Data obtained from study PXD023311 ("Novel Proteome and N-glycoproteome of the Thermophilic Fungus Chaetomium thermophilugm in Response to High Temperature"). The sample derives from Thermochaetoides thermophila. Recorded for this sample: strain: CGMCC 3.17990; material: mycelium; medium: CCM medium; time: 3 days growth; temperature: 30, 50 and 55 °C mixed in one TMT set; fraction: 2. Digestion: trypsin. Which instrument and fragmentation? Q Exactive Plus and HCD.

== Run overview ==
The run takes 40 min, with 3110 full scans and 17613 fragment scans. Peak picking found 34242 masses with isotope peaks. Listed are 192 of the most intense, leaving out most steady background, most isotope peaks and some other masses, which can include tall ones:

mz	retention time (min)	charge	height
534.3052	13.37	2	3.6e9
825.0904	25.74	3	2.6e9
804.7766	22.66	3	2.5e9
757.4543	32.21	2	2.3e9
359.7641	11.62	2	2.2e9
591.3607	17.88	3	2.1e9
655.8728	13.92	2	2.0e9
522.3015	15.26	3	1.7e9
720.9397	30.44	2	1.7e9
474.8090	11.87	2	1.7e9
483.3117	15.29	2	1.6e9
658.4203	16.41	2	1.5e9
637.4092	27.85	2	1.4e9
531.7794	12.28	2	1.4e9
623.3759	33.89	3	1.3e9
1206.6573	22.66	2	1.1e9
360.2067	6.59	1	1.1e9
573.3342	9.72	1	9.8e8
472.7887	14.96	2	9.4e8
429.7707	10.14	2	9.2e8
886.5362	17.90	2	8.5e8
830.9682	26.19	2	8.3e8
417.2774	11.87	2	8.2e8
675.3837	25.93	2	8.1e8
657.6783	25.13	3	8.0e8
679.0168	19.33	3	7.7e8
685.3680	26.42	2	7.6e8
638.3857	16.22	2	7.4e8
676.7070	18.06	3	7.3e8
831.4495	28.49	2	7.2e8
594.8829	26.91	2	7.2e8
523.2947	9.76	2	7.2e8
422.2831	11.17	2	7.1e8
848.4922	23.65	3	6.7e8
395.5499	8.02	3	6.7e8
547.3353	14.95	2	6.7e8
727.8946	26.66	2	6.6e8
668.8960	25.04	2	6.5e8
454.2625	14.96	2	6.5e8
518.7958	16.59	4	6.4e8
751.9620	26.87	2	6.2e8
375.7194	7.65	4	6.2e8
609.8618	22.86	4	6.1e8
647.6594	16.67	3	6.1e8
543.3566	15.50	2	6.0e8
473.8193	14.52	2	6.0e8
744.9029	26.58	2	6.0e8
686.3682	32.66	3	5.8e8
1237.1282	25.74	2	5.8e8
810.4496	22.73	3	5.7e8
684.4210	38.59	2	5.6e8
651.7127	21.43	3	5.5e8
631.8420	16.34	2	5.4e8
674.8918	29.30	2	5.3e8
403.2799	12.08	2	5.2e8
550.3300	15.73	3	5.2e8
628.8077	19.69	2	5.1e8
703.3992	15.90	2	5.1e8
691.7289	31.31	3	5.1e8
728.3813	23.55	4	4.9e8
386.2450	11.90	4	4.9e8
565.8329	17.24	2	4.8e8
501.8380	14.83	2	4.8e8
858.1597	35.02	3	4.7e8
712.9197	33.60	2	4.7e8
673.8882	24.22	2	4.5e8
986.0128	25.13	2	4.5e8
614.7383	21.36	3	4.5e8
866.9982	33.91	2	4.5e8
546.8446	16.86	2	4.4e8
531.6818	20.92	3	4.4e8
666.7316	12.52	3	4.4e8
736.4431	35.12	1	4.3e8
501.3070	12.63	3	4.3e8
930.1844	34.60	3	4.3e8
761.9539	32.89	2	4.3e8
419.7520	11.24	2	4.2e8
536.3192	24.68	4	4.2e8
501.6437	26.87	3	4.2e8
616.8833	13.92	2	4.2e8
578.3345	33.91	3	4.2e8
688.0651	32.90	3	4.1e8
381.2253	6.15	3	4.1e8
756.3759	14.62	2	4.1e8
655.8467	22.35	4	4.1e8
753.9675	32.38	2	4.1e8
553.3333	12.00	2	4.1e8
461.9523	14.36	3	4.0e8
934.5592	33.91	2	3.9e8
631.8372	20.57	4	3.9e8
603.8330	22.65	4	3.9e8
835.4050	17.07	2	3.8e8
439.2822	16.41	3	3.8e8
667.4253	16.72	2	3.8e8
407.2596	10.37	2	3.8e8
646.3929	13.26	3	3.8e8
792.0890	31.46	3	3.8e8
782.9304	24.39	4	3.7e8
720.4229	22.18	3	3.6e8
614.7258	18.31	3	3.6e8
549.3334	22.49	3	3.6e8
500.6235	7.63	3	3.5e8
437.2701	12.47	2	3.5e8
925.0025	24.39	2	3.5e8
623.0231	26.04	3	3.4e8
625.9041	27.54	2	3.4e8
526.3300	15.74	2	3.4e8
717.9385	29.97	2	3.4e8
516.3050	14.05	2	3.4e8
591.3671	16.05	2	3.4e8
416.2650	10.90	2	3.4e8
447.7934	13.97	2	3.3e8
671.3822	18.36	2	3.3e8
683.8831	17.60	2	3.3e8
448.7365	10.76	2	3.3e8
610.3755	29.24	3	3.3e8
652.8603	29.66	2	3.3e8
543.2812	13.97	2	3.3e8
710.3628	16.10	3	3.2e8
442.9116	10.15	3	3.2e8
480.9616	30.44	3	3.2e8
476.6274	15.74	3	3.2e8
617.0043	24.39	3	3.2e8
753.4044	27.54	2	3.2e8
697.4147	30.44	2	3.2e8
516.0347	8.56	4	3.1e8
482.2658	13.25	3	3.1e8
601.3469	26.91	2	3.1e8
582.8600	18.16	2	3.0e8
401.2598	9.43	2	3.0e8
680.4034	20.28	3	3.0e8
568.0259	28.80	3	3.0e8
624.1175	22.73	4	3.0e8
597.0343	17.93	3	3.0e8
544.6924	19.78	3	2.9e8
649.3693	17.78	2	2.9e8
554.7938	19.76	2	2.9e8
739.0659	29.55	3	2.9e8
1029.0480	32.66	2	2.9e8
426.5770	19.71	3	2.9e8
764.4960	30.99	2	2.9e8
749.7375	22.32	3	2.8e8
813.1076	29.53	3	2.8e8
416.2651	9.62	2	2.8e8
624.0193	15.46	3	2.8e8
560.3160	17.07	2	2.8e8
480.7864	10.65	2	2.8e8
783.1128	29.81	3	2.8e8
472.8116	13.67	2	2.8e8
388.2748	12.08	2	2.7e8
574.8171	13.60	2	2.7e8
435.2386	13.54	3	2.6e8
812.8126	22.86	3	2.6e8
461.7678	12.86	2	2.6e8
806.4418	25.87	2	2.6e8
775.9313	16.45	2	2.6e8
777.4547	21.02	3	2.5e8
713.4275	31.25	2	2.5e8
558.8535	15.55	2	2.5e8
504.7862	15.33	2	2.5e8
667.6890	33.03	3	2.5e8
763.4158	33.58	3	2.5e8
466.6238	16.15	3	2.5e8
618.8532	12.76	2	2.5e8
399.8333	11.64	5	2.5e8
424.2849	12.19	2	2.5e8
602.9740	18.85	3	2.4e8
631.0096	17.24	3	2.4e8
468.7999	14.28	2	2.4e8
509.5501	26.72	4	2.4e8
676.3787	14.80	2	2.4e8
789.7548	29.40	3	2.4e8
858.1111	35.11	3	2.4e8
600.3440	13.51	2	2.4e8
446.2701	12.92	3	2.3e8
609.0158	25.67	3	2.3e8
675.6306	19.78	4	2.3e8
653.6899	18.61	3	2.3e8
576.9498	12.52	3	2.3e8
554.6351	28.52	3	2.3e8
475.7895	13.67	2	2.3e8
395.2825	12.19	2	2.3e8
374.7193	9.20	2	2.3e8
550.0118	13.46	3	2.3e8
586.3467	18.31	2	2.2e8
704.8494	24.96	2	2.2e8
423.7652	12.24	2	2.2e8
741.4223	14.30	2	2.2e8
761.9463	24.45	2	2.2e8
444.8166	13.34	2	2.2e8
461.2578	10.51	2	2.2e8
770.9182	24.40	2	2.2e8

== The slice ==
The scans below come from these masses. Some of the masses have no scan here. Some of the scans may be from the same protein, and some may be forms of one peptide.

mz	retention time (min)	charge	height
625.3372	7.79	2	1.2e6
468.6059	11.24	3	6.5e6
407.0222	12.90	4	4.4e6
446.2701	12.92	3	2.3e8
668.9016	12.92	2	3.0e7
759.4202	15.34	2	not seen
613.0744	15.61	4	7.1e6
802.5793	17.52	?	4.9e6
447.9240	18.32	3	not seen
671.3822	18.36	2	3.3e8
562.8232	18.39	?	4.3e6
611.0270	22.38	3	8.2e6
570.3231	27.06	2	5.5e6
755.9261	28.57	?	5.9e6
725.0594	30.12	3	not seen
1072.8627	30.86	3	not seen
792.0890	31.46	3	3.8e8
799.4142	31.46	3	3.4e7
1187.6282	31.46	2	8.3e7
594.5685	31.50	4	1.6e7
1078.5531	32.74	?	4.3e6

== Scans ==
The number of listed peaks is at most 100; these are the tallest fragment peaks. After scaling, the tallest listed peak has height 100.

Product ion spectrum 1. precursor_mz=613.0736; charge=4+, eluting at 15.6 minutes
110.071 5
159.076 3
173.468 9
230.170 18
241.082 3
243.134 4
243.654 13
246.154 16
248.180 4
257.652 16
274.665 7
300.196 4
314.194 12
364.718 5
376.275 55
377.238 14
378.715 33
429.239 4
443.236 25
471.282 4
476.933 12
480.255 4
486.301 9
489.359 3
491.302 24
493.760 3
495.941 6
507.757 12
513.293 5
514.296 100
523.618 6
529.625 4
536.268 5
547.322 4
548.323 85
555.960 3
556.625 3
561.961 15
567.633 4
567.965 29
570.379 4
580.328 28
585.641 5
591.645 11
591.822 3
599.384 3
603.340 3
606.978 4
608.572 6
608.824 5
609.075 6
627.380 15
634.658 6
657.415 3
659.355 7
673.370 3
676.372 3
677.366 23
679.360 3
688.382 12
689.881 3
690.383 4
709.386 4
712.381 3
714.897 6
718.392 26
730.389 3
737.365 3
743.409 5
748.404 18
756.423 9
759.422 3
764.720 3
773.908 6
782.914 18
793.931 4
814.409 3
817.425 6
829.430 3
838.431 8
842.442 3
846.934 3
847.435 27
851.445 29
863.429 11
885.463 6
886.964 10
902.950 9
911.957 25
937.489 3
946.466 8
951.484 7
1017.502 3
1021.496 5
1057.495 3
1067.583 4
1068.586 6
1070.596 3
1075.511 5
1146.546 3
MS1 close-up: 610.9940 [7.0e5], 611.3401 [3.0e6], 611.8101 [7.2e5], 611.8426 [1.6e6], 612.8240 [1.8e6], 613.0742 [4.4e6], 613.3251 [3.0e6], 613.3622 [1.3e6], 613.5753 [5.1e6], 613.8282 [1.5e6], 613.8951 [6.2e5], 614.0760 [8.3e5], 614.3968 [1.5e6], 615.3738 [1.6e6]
Leading candidate: [TMT6plex]-FHIEEEGK[TMT6plex]GTDAEGN[Deamidated]K[TMT6plex]
How sure: confident
Protein: Phosphoglycerate kinase (CTHT_0037370, G0S7X8, Chaetomium thermophilum)
Interpreted peaks:
376.275 → y1
491.302 → y2
246.154 → y2^2
548.323 → y3
274.665 → y3^2
677.366 → y4
748.404 → y5
863.429 → y6
1021.496 → y8
689.881 → y9^2
718.392 → y10^2
782.914 → y11^2
847.435 → y12^2
911.957 → y13^2
377.238 → b1
514.296 → b2
257.652 → b2^2
627.380 → b3
314.194 → b3^2
756.423 → b4
378.715 → b4^2
885.463 → b5
443.236 → b5^2
507.757 → b6^2
536.268 → b7^2
714.897 → b8^2
476.933 → b8^3
743.409 → b9^2
495.941 → b9^3
793.931 → b10^2
529.625 → b10^3
851.445 → b11^2
567.965 → b11^3
886.964 → b12^2
591.645 → b12^3
951.484 → b13^2
634.658 → b13^3
659.355 → y4-H2O
730.389 → y5-H2O
946.466 → y7-H2O
709.386 → y10-H2O^2
773.908 → y11-H2O^2
838.431 → y12-H2O^2
902.950 → y13-H2O^2
842.442 → b11-H2O^2
486.301 → a2
599.384 → a3
608.572 → prec-H2O^4
608.824 → prec-NH3^4
159.076 → int(GT)
243.134 → int(IE)
673.370 → int(EEGK[TMT6plex])
110.071 → H immonium
230.170 → tag ion
609.075 → prec-NH3^4 13C
690.383 → y9^2 13C

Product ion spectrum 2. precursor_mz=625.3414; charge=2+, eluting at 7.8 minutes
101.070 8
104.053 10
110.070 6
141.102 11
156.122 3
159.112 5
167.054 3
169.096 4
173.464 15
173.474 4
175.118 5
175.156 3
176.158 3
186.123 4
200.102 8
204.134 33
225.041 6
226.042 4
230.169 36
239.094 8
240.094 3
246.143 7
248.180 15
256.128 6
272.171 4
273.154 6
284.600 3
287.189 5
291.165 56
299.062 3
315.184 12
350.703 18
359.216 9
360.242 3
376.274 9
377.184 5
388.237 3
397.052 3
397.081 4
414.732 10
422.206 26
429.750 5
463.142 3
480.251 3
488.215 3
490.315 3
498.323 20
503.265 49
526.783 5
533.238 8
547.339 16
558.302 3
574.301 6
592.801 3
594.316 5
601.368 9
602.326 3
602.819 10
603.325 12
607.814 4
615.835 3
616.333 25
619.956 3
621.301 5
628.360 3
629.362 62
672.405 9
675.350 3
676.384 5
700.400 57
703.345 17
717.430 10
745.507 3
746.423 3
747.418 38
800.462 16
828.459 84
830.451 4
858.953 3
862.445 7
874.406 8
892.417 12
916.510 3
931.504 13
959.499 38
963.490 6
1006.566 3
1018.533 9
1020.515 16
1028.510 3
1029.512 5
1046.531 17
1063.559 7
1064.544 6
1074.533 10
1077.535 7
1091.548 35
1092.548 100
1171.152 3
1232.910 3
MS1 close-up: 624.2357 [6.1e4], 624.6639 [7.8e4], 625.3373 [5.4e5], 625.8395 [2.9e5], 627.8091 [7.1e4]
Leading candidate: [TMT6plex]-GTDAEGNK[TMT6plex]
How sure: confident
Protein: Phosphoglycerate kinase (CTHT_0037370, G0S7X8, Chaetomium thermophilum)
Interpreted peaks:
376.274 → y1
490.315 → y2
547.339 → y3
676.384 → y4
747.418 → y5
862.445 → y6
963.490 → y7
287.189 → b1
388.237 → b2
503.265 → b3
574.301 → b4
703.345 → b5
874.406 → b7
360.242 → a2
675.350 → a5
616.333 → prec-H2O^2
230.169 → tag ion

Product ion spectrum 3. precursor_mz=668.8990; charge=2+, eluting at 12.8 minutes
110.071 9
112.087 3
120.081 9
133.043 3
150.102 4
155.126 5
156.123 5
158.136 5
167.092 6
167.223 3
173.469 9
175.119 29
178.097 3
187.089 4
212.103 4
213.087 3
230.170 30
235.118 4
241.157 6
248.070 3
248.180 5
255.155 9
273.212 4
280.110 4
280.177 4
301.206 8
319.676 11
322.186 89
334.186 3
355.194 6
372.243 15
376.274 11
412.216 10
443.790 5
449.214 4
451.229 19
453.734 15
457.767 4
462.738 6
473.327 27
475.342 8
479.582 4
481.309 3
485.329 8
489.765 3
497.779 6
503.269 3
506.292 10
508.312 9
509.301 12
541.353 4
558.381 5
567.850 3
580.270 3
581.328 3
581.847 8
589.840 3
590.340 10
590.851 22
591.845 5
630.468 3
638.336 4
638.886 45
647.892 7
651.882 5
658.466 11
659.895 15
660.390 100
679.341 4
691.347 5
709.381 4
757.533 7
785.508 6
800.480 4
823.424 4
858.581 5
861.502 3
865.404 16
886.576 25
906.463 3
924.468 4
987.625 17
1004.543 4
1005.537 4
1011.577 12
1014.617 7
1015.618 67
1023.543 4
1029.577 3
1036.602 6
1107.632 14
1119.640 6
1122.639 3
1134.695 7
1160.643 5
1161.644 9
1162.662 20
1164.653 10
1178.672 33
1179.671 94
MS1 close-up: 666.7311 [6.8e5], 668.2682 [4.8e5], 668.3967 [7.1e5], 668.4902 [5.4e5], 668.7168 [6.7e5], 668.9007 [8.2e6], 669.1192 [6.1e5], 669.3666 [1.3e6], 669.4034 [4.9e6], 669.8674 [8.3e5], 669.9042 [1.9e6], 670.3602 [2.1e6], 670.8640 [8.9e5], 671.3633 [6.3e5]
Leading candidate: [TMT6plex]-AK[TMT6plex]VEEFR
How sure: confident
Protein: Phosphoglycerate kinase (CTHT_0037370, G0S7X8, Chaetomium thermophilum)
Interpreted peaks:
175.119 → y1
322.186 → y2
451.229 → y3
580.270 → y4
679.341 → y5
1036.602 → y6
301.206 → b1
658.466 → b2
757.533 → b3
886.576 → b4
443.790 → b4^2
1015.618 → b5
508.312 → b5^2
581.847 → b6^2
273.212 → a1
630.468 → a2
858.581 → a4
987.625 → a5
659.895 → prec-H2O^2
660.390 → prec-NH3^2
112.087 → R-NH3 immonium
120.081 → F immonium
230.170 → tag ion

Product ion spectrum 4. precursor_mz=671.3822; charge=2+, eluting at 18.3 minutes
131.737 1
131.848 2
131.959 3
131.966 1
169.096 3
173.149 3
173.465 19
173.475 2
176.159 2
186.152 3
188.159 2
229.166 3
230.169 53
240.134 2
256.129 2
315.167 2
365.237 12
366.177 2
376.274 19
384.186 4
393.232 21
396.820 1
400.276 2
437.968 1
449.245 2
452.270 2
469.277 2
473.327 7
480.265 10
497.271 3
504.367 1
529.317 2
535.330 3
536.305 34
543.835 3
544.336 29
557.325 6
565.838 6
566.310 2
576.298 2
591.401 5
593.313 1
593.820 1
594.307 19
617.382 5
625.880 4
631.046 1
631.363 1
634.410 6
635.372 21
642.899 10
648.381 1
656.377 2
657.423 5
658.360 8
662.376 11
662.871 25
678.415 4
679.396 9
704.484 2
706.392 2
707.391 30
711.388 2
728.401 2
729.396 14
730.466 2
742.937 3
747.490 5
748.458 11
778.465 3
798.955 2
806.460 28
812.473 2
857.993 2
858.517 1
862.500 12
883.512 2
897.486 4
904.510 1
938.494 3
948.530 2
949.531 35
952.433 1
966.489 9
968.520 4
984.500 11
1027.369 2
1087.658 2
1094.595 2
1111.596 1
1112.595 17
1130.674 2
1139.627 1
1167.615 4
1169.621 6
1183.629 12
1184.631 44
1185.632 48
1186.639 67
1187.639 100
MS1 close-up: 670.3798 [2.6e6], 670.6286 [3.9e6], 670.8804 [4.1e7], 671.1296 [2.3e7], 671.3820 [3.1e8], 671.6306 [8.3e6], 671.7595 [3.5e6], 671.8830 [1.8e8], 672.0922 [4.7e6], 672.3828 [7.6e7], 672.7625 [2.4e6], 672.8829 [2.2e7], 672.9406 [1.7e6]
Leading candidate: [TMT6plex]-YSNLVC[Carbamidomethyl]K[TMT6plex]
How sure: confident
Protein: Putative ribosomal protein (CTHT_0026460, G0S6J7, Chaetomium thermophilum)
Interpreted peaks:
376.274 → y1
536.305 → y2
635.372 → y3
748.458 → y4
862.500 → y5
949.531 → y6
393.232 → b1
480.265 → b2
594.307 → b3
707.391 → b4
806.460 → b5
966.489 → b6
576.298 → b3-H2O
365.237 → a1
452.270 → a2
566.310 → a3
679.396 → a4
778.465 → a5
938.494 → a6
662.376 → prec-H2O^2
662.871 → prec-NH3^2
315.167 → int(SNL)
230.169 → tag ion

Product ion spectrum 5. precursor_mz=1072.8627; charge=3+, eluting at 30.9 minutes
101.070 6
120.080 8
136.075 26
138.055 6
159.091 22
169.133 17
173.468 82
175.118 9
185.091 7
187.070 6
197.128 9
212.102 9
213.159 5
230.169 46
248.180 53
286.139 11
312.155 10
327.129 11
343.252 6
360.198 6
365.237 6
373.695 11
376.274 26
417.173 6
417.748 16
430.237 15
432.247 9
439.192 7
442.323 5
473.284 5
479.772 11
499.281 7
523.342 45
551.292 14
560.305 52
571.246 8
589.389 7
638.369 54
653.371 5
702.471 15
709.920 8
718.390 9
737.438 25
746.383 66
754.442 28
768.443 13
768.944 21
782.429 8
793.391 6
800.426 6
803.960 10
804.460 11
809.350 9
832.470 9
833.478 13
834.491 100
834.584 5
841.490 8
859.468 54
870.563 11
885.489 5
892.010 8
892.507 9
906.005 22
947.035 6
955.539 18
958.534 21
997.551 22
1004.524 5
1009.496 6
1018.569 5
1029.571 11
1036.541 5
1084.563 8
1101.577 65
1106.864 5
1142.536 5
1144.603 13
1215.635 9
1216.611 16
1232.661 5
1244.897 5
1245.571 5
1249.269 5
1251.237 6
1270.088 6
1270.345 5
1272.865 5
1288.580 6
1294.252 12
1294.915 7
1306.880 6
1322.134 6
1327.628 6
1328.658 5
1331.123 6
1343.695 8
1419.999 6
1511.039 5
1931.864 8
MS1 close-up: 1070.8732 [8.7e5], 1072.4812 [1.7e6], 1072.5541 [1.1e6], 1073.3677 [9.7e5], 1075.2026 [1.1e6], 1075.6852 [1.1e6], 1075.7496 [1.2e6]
Leading candidate: unidentified

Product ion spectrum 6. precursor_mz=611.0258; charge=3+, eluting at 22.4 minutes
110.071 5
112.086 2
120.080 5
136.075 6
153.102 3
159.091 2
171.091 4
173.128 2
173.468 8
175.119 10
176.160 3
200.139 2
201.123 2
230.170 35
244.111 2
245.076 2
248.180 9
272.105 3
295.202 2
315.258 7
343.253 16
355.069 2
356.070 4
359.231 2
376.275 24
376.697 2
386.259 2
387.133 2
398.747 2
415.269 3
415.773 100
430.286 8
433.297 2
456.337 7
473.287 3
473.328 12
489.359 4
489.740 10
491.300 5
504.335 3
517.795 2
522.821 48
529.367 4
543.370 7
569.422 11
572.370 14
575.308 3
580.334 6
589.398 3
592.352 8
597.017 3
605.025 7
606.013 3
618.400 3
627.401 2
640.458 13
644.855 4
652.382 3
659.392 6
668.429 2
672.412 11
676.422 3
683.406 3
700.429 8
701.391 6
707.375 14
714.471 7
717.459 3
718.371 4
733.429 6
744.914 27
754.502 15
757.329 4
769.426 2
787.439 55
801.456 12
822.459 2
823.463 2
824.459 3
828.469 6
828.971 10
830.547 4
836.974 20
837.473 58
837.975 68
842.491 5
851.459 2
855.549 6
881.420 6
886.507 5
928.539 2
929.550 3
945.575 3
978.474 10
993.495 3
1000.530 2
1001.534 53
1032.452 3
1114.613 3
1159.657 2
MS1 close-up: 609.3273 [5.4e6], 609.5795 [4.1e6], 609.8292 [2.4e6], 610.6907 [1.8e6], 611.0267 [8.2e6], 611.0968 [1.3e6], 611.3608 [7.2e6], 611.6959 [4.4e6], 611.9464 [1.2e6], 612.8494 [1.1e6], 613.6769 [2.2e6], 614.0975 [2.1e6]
Leading candidate: [TMT6plex]-LSIEDVDLQGK[TMT6plex]R
How sure: confident
Protein: Phosphoglycerate kinase (CTHT_0037370, G0S7X8, Chaetomium thermophilum)
Interpreted peaks:
175.119 → y1
589.398 → y3
295.202 → y3^2
717.459 → y4
359.231 → y4^2
830.547 → y5
415.773 → y5^2
945.575 → y6
473.287 → y6^2
522.821 → y7^2
1159.657 → y8
580.334 → y8^2
644.855 → y9^2
701.391 → y10^2
744.914 → y11^2
343.253 → b1
430.286 → b2
543.370 → b3
672.412 → b4
787.439 → b5
886.507 → b6
1001.534 → b7
1114.613 → b8
572.370 → y3-NH3
700.429 → y4-NH3
928.539 → y6-NH3
769.426 → b5-H2O
315.258 → a1
605.025 → prec-H2O^3
173.128 → int(SI-CO)
201.123 → int(SI)
245.076 → int(ED)
112.086 → R-NH3 immonium
230.170 → tag ion

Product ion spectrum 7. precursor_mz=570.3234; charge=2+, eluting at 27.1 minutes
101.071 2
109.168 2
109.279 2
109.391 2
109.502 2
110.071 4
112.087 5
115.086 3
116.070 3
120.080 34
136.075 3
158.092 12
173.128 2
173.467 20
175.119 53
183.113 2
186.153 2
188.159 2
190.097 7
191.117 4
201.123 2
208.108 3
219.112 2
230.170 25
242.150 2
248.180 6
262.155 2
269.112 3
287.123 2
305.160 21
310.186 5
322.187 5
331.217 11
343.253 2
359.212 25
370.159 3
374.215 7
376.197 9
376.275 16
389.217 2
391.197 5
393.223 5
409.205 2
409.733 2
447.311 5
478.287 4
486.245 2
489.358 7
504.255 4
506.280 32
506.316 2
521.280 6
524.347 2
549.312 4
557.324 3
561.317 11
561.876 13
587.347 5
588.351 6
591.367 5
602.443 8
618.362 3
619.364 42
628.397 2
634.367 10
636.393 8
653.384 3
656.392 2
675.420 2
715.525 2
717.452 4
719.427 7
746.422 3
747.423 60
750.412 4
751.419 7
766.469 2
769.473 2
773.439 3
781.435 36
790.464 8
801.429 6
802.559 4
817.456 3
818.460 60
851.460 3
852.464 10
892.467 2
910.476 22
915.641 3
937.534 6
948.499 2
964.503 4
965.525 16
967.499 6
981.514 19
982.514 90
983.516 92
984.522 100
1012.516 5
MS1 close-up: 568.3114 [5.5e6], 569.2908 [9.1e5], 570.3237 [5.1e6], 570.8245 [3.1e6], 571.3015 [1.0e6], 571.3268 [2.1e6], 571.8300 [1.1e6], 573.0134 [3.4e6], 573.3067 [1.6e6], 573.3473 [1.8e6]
Leading candidate: [TMT6plex]-EFLQAFR
How sure: confident
Protein: SEC7 domain-containing protein (CTHT_0032010, G0S4X5, Chaetomium thermophilum)
Interpreted peaks:
175.119 → y1
322.187 → y2
393.223 → y3
521.280 → y4
634.367 → y5
781.435 → y6
359.212 → b1
506.280 → b2
619.364 → b3
747.423 → b4
818.460 → b5
965.525 → b6
158.092 → y1-NH3
305.160 → y2-NH3
376.197 → y3-NH3
504.255 → y4-NH3
801.429 → b5-NH3
948.499 → b6-NH3
331.217 → a1
478.287 → a2
591.367 → a3
719.427 → a4
790.464 → a5
937.534 → a6
561.317 → prec-H2O^2
191.117 → int(AF-CO)
219.112 → int(AF)
242.150 → int(LQ)
389.217 → int(FLQ)
101.071 → Q immonium
112.087 → R-NH3 immonium
120.080 → F immonium
230.170 → tag ion

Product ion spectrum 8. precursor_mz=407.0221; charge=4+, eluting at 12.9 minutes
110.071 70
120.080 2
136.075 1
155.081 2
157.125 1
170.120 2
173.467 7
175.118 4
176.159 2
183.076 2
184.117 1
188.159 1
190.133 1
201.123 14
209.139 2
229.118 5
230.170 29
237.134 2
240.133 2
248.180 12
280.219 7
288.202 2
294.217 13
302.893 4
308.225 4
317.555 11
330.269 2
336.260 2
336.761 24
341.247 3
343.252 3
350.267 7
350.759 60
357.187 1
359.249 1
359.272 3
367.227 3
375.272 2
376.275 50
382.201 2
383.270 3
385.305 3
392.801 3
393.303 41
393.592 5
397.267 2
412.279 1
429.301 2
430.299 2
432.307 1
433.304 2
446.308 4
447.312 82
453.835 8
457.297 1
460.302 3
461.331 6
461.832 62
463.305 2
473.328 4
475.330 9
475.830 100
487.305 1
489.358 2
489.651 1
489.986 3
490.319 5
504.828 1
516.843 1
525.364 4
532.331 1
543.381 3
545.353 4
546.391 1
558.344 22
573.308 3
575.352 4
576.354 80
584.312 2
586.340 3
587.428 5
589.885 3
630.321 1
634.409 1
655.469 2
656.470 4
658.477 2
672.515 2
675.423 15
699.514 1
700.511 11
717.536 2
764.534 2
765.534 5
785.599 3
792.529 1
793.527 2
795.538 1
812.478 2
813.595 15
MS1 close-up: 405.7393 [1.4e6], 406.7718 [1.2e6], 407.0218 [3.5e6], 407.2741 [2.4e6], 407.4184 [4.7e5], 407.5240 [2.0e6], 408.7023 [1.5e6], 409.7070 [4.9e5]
Leading candidate: [TMT6plex]-K[TMT6plex]IIHVEAK[TMT6plex]
How sure: confident
Protein: MAP kinase kinase-like protein (CTHT_0051090, G0SDA6, Chaetomium thermophilum)
Interpreted peaks:
376.275 → y1
447.312 → y2
576.354 → y3
675.423 → y4
812.478 → y5
587.428 → b1
294.217 → b1^2
700.511 → b2
350.759 → b2^2
813.595 → b3
475.830 → b4^2
317.555 → b4^3
525.364 → b5^2
589.885 → b6^2
393.592 → b6^3
359.249 → y1-NH3
429.301 → y2-H2O
558.344 → y3-H2O
672.515 → a2
785.599 → a3
201.123 → int(VE-CO)
209.139 → int(HV-CO)
229.118 → int(VE)
237.134 → int(HV)
110.071 → H immonium
230.170 → tag ion

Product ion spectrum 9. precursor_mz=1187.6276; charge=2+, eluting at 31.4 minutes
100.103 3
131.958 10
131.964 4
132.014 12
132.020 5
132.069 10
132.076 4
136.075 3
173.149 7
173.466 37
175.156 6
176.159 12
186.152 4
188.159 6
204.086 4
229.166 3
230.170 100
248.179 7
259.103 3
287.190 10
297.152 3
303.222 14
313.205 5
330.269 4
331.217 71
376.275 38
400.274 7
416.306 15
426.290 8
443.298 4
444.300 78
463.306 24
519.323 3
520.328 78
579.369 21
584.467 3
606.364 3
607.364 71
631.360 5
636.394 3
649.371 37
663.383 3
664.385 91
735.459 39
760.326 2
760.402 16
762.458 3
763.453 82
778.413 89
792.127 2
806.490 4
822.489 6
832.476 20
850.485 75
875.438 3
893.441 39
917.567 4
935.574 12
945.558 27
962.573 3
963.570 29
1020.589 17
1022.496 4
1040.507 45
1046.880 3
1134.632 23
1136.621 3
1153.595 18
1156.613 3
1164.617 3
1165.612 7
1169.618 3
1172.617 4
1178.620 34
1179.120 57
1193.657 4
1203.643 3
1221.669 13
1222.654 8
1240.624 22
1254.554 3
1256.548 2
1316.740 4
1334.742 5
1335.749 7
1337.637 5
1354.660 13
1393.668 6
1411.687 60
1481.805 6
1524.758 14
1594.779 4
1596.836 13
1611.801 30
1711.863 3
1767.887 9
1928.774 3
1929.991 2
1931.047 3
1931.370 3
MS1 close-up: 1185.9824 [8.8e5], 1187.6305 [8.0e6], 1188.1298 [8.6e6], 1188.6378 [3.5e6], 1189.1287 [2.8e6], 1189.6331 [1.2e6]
Leading candidate: [TMT6plex]-TLYGVSIGNSLFDEEGSK[TMT6plex]
How sure: confident
Protein: Phosphoglycerate kinase (CTHT_0037370, G0S7X8, Chaetomium thermophilum)
Interpreted peaks:
376.275 → y1
463.306 → y2
520.328 → y3
649.371 → y4
778.413 → y5
893.441 → y6
1040.507 → y7
1153.595 → y8
1240.624 → y9
1354.660 → y10
1411.687 → y11
1524.758 → y12
1611.801 → y13
1767.887 → y15
331.217 → b1
444.300 → b2
607.364 → b3
664.385 → b4
763.453 → b5
850.485 → b6
963.570 → b7
1020.589 → b8
1134.632 → b9
1221.669 → b10
1334.742 → b11
1481.805 → b12
1596.836 → b13
631.360 → y4-H2O
760.402 → y5-H2O
1022.496 → y7-H2O
1337.637 → y10-NH3
1393.668 → y11-H2O
1594.779 → y13-NH3
426.290 → b2-H2O
832.476 → b6-H2O
945.558 → b7-H2O
1203.643 → b10-H2O
1316.740 → b11-H2O
303.222 → a1
416.306 → a2
579.369 → a3
636.394 → a4
735.459 → a5
822.489 → a6
935.574 → a7
1178.620 → prec-H2O^2
1179.120 → prec-NH3^2
259.103 → int(GNS)
136.075 → Y immonium
230.170 → tag ion
1335.749 → b11 13C

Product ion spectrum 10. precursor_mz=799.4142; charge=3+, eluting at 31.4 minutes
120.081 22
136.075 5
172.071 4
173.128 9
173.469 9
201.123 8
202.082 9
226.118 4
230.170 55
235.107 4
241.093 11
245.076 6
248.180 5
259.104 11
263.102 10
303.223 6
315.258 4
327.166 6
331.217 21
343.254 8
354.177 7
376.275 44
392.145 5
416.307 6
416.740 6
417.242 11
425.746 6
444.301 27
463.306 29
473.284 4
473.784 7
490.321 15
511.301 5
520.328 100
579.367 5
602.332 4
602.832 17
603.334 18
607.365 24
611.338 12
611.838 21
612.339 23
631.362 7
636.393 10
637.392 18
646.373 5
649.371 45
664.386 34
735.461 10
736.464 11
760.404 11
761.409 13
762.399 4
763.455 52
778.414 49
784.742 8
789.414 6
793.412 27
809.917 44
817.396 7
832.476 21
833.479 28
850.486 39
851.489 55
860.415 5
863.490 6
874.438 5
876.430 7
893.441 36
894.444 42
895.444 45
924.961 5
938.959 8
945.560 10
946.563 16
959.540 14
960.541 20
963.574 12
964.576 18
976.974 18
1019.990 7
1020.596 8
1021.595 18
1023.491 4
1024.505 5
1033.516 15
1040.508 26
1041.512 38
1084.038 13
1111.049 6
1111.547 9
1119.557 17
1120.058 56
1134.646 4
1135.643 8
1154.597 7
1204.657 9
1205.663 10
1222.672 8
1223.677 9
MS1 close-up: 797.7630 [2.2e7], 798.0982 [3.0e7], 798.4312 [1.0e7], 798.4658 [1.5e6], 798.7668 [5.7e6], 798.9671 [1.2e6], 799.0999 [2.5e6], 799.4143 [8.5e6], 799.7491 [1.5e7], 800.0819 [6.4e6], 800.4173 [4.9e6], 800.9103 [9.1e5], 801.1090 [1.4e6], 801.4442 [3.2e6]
Leading candidate: no peptide assigned

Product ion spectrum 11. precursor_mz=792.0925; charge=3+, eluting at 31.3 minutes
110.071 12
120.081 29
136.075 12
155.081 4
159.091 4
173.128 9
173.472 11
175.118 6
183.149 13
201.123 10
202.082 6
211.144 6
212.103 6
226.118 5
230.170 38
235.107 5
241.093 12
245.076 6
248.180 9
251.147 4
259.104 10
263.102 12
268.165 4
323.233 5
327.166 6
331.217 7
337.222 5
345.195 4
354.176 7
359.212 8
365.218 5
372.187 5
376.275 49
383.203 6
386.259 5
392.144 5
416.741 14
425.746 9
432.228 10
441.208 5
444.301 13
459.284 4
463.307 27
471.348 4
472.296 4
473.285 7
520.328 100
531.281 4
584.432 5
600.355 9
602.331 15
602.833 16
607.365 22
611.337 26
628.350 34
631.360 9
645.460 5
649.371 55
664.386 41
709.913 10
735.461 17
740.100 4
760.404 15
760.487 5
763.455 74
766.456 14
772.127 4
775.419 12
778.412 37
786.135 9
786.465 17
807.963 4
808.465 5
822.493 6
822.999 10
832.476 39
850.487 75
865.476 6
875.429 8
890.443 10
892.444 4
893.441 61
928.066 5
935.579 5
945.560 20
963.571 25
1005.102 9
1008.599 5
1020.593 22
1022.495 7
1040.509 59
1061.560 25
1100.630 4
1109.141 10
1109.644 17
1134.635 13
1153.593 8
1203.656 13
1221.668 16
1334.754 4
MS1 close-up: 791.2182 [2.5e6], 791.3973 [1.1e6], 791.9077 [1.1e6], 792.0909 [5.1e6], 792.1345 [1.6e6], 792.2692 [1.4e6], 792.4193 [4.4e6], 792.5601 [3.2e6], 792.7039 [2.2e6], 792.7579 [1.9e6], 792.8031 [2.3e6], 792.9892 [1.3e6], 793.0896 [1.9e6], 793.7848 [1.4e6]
The same neutral mass as scan 9, at another charge and at about the same time. Shared peaks include scan 9's y1, y2, y3, y4, y5, y6, y7 and y8.
Leading candidate: [TMT6plex]-TLYGVSIGNSLFDEEGSK[TMT6plex]
How sure: probable
Protein: Phosphoglycerate kinase (CTHT_0037370, G0S7X8, Chaetomium thermophilum)
Interpreted peaks:
376.275 → y1
463.307 → y2
520.328 → y3
649.371 → y4
778.412 → y5
893.441 → y6
1040.509 → y7
1153.593 → y8
331.217 → b1
444.301 → b2
607.365 → b3
664.386 → b4
763.455 → b5
850.487 → b6
963.571 → b7
1020.593 → b8
1134.635 → b9
1221.668 → b10
1334.754 → b11
631.360 → y4-H2O
760.404 → y5-H2O
875.429 → y6-H2O
1022.495 → y7-H2O
832.476 → b6-H2O
945.560 → b7-H2O
1203.656 → b10-H2O
735.461 → a5
822.493 → a6
935.579 → a7
173.128 → int(SI-CO)
201.123 → int(SI)
202.082 → int(NS)
235.107 → int(FD-CO)
241.093 → int(GNS-H2O)
245.076 → int(DE)
259.104 → int(GNS)
263.102 → int(FD)
372.187 → int(SIGN)
392.144 → int(FDE)
120.081 → F immonium
136.075 → Y immonium
230.170 → tag ion

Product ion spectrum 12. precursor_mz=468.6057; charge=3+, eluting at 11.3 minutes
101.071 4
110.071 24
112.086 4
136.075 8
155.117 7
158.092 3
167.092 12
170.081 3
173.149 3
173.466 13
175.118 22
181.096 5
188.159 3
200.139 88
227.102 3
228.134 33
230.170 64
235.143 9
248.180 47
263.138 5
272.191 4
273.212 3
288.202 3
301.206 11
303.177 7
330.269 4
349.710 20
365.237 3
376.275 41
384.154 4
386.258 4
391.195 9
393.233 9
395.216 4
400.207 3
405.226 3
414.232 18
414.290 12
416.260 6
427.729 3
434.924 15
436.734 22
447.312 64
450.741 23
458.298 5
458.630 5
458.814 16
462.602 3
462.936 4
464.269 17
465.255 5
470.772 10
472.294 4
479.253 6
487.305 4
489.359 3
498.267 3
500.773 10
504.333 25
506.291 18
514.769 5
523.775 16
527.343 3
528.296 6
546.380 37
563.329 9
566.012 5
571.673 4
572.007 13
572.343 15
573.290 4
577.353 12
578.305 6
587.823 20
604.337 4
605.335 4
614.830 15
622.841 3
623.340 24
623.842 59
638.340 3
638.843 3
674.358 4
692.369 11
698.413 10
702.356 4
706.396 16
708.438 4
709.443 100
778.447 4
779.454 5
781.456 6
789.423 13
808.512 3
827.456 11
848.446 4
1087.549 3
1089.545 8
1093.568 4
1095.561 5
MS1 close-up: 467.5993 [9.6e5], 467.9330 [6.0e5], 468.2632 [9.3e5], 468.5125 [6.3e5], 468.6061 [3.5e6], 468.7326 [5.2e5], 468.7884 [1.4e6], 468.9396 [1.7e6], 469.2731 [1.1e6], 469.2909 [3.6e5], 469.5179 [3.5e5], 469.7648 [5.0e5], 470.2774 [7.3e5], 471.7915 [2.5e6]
Leading candidate: [TMT6plex]-YAIEH[Carbamidomethyl]GAK[TMT6plex]
How sure: probable
Protein: Phosphoglycerate kinase (CTHT_0037370, G0S7X8, Chaetomium thermophilum)
Interpreted peaks:
376.275 → y1
447.312 → y2
504.333 → y3
698.413 → y4
349.710 → y4^2
827.456 → y5
414.232 → y5^2
470.772 → y6^2
506.291 → y7^2
393.233 → b1
464.269 → b2
577.353 → b3
706.396 → b4
450.741 → b5^2
479.253 → b6^2
514.769 → b7^2
487.305 → y3-NH3
405.226 → y5-H2O^2
365.237 → a1
462.602 → prec-H2O^3
110.071 → H immonium
136.075 → Y immonium
230.170 → tag ion
462.936 → prec-H2O^3 13C

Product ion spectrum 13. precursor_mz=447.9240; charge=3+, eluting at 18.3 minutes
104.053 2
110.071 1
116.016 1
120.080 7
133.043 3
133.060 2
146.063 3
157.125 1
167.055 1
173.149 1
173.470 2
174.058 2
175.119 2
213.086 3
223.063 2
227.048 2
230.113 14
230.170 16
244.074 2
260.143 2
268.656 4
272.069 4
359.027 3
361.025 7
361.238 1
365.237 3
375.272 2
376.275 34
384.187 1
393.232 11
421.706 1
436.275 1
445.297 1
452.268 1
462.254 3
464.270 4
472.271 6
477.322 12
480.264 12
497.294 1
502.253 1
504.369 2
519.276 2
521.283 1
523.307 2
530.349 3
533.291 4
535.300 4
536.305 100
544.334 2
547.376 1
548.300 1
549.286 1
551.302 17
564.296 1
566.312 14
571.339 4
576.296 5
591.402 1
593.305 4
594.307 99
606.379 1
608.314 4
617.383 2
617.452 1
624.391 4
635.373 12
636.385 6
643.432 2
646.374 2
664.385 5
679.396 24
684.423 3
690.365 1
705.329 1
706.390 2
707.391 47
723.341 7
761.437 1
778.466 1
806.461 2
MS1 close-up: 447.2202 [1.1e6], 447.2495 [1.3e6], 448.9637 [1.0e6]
The same neutral mass as scan 4, at another charge and at about the same time. The peaks in common include that scan's b1, b2, b3, b4, b5, y1, y2 and y3.
Leading candidate: [TMT6plex]-YSNLVC[Carbamidomethyl]K[TMT6plex]
How sure: confident
Protein: Putative ribosomal protein (CTHT_0026460, G0S6J7, Chaetomium thermophilum)
Interpreted peaks:
376.275 → y1
536.305 → y2
268.656 → y2^2
635.373 → y3
393.232 → b1
480.264 → b2
594.307 → b3
707.391 → b4
806.461 → b5
519.276 → y2-NH3
260.143 → y2-NH3^2
462.254 → b2-H2O
576.296 → b3-H2O
690.365 → b4-NH3
365.237 → a1
452.268 → a2
566.312 → a3
679.396 → a4
778.466 → a5
133.043 → C(cam) immonium
230.170 → tag ion

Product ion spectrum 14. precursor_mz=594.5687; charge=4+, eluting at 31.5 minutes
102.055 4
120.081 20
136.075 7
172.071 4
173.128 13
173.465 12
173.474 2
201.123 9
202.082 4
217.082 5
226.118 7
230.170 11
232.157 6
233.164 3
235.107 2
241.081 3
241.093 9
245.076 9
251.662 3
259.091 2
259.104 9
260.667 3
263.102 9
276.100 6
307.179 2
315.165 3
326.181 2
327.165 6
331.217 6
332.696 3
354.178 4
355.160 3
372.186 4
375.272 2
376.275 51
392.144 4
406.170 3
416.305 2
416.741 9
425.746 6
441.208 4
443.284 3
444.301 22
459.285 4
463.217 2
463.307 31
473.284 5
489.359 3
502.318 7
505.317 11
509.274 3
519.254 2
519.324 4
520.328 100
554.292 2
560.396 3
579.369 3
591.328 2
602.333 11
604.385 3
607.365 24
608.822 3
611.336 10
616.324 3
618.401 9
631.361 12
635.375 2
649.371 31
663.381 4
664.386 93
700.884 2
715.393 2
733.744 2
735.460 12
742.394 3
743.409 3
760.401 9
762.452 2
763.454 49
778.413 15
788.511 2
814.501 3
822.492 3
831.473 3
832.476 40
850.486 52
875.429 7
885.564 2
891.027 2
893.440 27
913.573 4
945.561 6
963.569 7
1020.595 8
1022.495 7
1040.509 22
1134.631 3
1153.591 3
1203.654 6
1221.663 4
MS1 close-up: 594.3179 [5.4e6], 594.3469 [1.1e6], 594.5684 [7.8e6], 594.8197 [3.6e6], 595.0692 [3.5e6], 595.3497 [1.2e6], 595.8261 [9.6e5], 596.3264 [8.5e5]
Leading candidate: [TMT6plex]-TLYGVSIGNSLFDEEGSK[TMT6plex] via the M+1 peak
How sure: confident
Protein: Phosphoglycerate kinase (CTHT_0037370, G0S7X8, Chaetomium thermophilum)
Interpreted peaks:
376.275 → y1
463.307 → y2
232.157 → y2^2
520.328 → y3
260.667 → y3^2
649.371 → y4
778.413 → y5
893.440 → y6
1040.509 → y7
1153.591 → y8
331.217 → b1
444.301 → b2
607.365 → b3
664.386 → b4
763.454 → b5
850.486 → b6
963.569 → b7
1020.595 → b8
1134.631 → b9
1221.663 → b10
502.318 → y3-H2O
251.662 → y3-H2O^2
631.361 → y4-H2O
760.401 → y5-H2O
875.429 → y6-H2O
1022.495 → y7-H2O
832.476 → b6-H2O
945.561 → b7-H2O
1203.654 → b10-H2O
416.305 → a2
579.369 → a3
735.460 → a5
822.492 → a6
172.071 → int(GN)
173.128 → int(SI-CO)
201.123 → int(SI)
202.082 → int(NS)
217.082 → int(DE-CO)
235.107 → int(FD-CO)
241.081 → int(EE-H2O)
241.093 → int(GNS-H2O)
245.076 → int(DE)
259.091 → int(EE)
259.104 → int(GNS)
263.102 → int(FD)
315.165 → int(NSL)
372.186 → int(SIGN)
392.144 → int(FDE)
463.217 → int(SLFD)
102.055 → E immonium
120.081 → F immonium
136.075 → Y immonium
230.170 → tag ion

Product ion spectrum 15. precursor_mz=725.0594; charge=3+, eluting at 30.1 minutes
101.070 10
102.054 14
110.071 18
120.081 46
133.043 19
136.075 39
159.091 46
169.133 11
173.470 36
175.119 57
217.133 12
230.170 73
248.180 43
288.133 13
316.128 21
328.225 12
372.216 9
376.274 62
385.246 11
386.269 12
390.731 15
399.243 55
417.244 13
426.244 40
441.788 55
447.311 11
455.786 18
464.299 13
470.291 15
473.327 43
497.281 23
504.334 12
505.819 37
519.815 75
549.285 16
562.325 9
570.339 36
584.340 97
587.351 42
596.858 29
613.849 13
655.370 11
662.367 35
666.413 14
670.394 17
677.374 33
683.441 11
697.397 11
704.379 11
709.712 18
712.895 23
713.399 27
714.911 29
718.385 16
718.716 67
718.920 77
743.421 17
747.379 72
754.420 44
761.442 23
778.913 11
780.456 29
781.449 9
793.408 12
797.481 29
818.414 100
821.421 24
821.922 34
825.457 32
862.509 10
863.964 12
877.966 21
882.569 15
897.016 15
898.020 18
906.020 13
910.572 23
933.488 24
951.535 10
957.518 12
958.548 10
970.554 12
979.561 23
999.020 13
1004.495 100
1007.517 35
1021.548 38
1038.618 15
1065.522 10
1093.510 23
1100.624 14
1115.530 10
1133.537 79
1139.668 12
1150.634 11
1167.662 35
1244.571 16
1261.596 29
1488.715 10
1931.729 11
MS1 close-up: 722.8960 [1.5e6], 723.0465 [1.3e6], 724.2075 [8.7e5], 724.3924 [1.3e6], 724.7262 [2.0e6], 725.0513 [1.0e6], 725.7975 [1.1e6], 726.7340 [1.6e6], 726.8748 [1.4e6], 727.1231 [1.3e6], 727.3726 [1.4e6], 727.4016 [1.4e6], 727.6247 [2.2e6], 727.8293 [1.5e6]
Leading candidate: [TMT6plex]-RTPVNLQEWAC[Carbamidomethyl]GLIER via the M+2 peak
How sure: confident
Protein: MAP kinase kinase-like protein (CTHT_0051090, G0SDA6, Chaetomium thermophilum)
Interpreted peaks:
175.119 → y1
417.244 → y3
587.351 → y5
747.379 → y6
818.414 → y7
1004.495 → y8
1133.537 → y9
1261.596 → y10
1488.715 → y12
386.269 → b1
683.441 → b4
797.481 → b5
399.243 → b5^2
910.572 → b6
455.786 → b6^2
1038.618 → b7
519.815 → b7^2
1167.662 → b8
584.340 → b8^2
677.374 → b9^2
712.895 → b10^2
821.421 → b12^2
877.966 → b13^2
999.020 → b15^2
1115.530 → y9-H2O
1244.571 → y10-NH3
470.291 → b2-NH3
666.413 → b4-NH3
780.456 → b5-NH3
390.731 → b5-NH3^2
1150.634 → b8-NH3
704.379 → b10-NH3^2
882.569 → a6
1139.668 → a8
718.385 → prec-H2O^3
718.716 → prec-NH3^3
288.133 → int(EW-CO)
316.128 → int(EW)
101.070 → Q immonium
102.054 → E immonium
133.043 → C(cam) immonium
159.091 → W immonium
230.170 → tag ion
713.399 → b10^2 13C
821.922 → b12^2 13C

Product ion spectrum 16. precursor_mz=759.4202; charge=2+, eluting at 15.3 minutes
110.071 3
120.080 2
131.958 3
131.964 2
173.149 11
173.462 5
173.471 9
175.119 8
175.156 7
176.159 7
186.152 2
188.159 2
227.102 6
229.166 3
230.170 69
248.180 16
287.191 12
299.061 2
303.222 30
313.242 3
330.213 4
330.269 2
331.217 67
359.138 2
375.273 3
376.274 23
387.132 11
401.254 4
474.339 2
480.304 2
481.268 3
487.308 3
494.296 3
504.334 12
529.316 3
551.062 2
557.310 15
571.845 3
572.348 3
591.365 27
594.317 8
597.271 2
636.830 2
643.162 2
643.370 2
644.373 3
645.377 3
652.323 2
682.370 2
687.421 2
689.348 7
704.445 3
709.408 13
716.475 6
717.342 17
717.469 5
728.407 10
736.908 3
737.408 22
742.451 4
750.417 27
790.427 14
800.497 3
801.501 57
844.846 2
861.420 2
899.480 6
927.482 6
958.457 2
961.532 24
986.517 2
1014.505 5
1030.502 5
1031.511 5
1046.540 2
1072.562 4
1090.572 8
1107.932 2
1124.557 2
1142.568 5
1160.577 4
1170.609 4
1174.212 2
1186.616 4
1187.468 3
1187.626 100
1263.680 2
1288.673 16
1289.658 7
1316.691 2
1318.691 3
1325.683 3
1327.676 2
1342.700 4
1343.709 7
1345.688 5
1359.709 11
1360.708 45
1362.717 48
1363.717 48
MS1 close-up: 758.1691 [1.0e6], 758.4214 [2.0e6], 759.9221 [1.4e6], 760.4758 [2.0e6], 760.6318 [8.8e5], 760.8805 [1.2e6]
Leading candidate: [TMT6plex]-TPEC[Carbamidomethyl]PLSQK[TMT6plex]
How sure: confident
Protein: SEC7 domain-containing protein (CTHT_0032010, G0S4X5, Chaetomium thermophilum)
Interpreted peaks:
376.274 → y1
504.334 → y2
591.365 → y3
704.445 → y4
801.501 → y5
401.254 → y5^2
961.532 → y6
481.268 → y6^2
1090.572 → y7
1187.626 → y8
594.317 → y8^2
331.217 → b1
557.310 → b3
717.342 → b4
927.482 → b6
1014.505 → b7
1142.568 → b8
487.308 → y2-NH3
687.421 → y4-NH3
1072.562 → y7-H2O
1170.609 → y8-NH3
1124.557 → b8-H2O
303.222 → a1
529.316 → a3
689.348 → a4
899.480 → a6
986.517 → a7
750.417 → prec-H2O^2
227.102 → int(PE)
387.132 → int(PEC[Carbamidomethyl])
597.271 → int(PEC[Carbamidomethyl]PL)
230.170 → tag ion

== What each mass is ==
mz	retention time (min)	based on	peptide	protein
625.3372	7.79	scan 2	[TMT6plex]-GTDAEGNK[TMT6plex]	Phosphoglycerate kinase (G0S7X8)
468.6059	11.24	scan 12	[TMT6plex]-YAIEH[Carbamidomethyl]GAK[TMT6plex]	Phosphoglycerate kinase (G0S7X8)
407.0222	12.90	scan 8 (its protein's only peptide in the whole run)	[TMT6plex]-K[TMT6plex]IIHVEAK[TMT6plex]	MAP kinase kinase-like protein (G0SDA6) (rests on one peptide)
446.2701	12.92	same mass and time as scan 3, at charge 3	[TMT6plex]-AK[TMT6plex]VEEFR	Phosphoglycerate kinase (G0S7X8)
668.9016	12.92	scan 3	[TMT6plex]-AK[TMT6plex]VEEFR	Phosphoglycerate kinase (G0S7X8)
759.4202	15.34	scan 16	[TMT6plex]-TPEC[Carbamidomethyl]PLSQK[TMT6plex]	SEC7 domain-containing protein (G0S4X5)
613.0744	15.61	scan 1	[TMT6plex]-FHIEEEGK[TMT6plex]GTDAEGN[Deamidated]K[TMT6plex]	Phosphoglycerate kinase (G0S7X8)
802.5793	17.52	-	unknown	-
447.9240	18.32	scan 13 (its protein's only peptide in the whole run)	[TMT6plex]-YSNLVC[Carbamidomethyl]K[TMT6plex]	Putative ribosomal protein (G0S6J7) (rests on one peptide)
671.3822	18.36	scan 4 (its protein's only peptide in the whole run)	[TMT6plex]-YSNLVC[Carbamidomethyl]K[TMT6plex]	Putative ribosomal protein (G0S6J7) (rests on one peptide)
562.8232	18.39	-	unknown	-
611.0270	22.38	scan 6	[TMT6plex]-LSIEDVDLQGK[TMT6plex]R	Phosphoglycerate kinase (G0S7X8)
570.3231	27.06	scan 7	[TMT6plex]-EFLQAFR	SEC7 domain-containing protein (G0S4X5)
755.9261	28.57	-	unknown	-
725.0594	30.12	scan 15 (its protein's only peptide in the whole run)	[TMT6plex]-RTPVNLQEWAC[Carbamidomethyl]GLIER via the M+2 peak	MAP kinase kinase-like protein (G0SDA6) (rests on one peptide)
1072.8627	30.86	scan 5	unknown	-
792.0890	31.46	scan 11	[TMT6plex]-TLYGVSIGNSLFDEEGSK[TMT6plex]	Phosphoglycerate kinase (G0S7X8)
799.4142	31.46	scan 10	unknown	-
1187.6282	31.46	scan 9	[TMT6plex]-TLYGVSIGNSLFDEEGSK[TMT6plex]	Phosphoglycerate kinase (G0S7X8)
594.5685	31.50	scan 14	[TMT6plex]-TLYGVSIGNSLFDEEGSK[TMT6plex] via the M+1 peak	Phosphoglycerate kinase (G0S7X8)
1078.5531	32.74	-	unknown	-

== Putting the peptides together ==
- Scans 1, 2, 3, 6, 9, 11, 12 and 14: 6 peptides of Phosphoglycerate kinase (CTHT_0037370, G0S7X8, Chaetomium thermophilum). These scans cover residues 7-18, 50-57, 124-139, 145-151 and 247-264 of its 418 residues.
- Scans 7 and 16: 2 peptides of SEC7 domain-containing protein (CTHT_0032010, G0S4X5, Chaetomium thermophilum). These scans cover residues 713-719 and 1305-1313 of its 1861 residues.
- Scans 8 and 15: 2 peptides of MAP kinase kinase-like protein (CTHT_0051090, G0SDA6, Chaetomium thermophilum). These scans cover residues 89-96 and 322-337 of its 484 residues.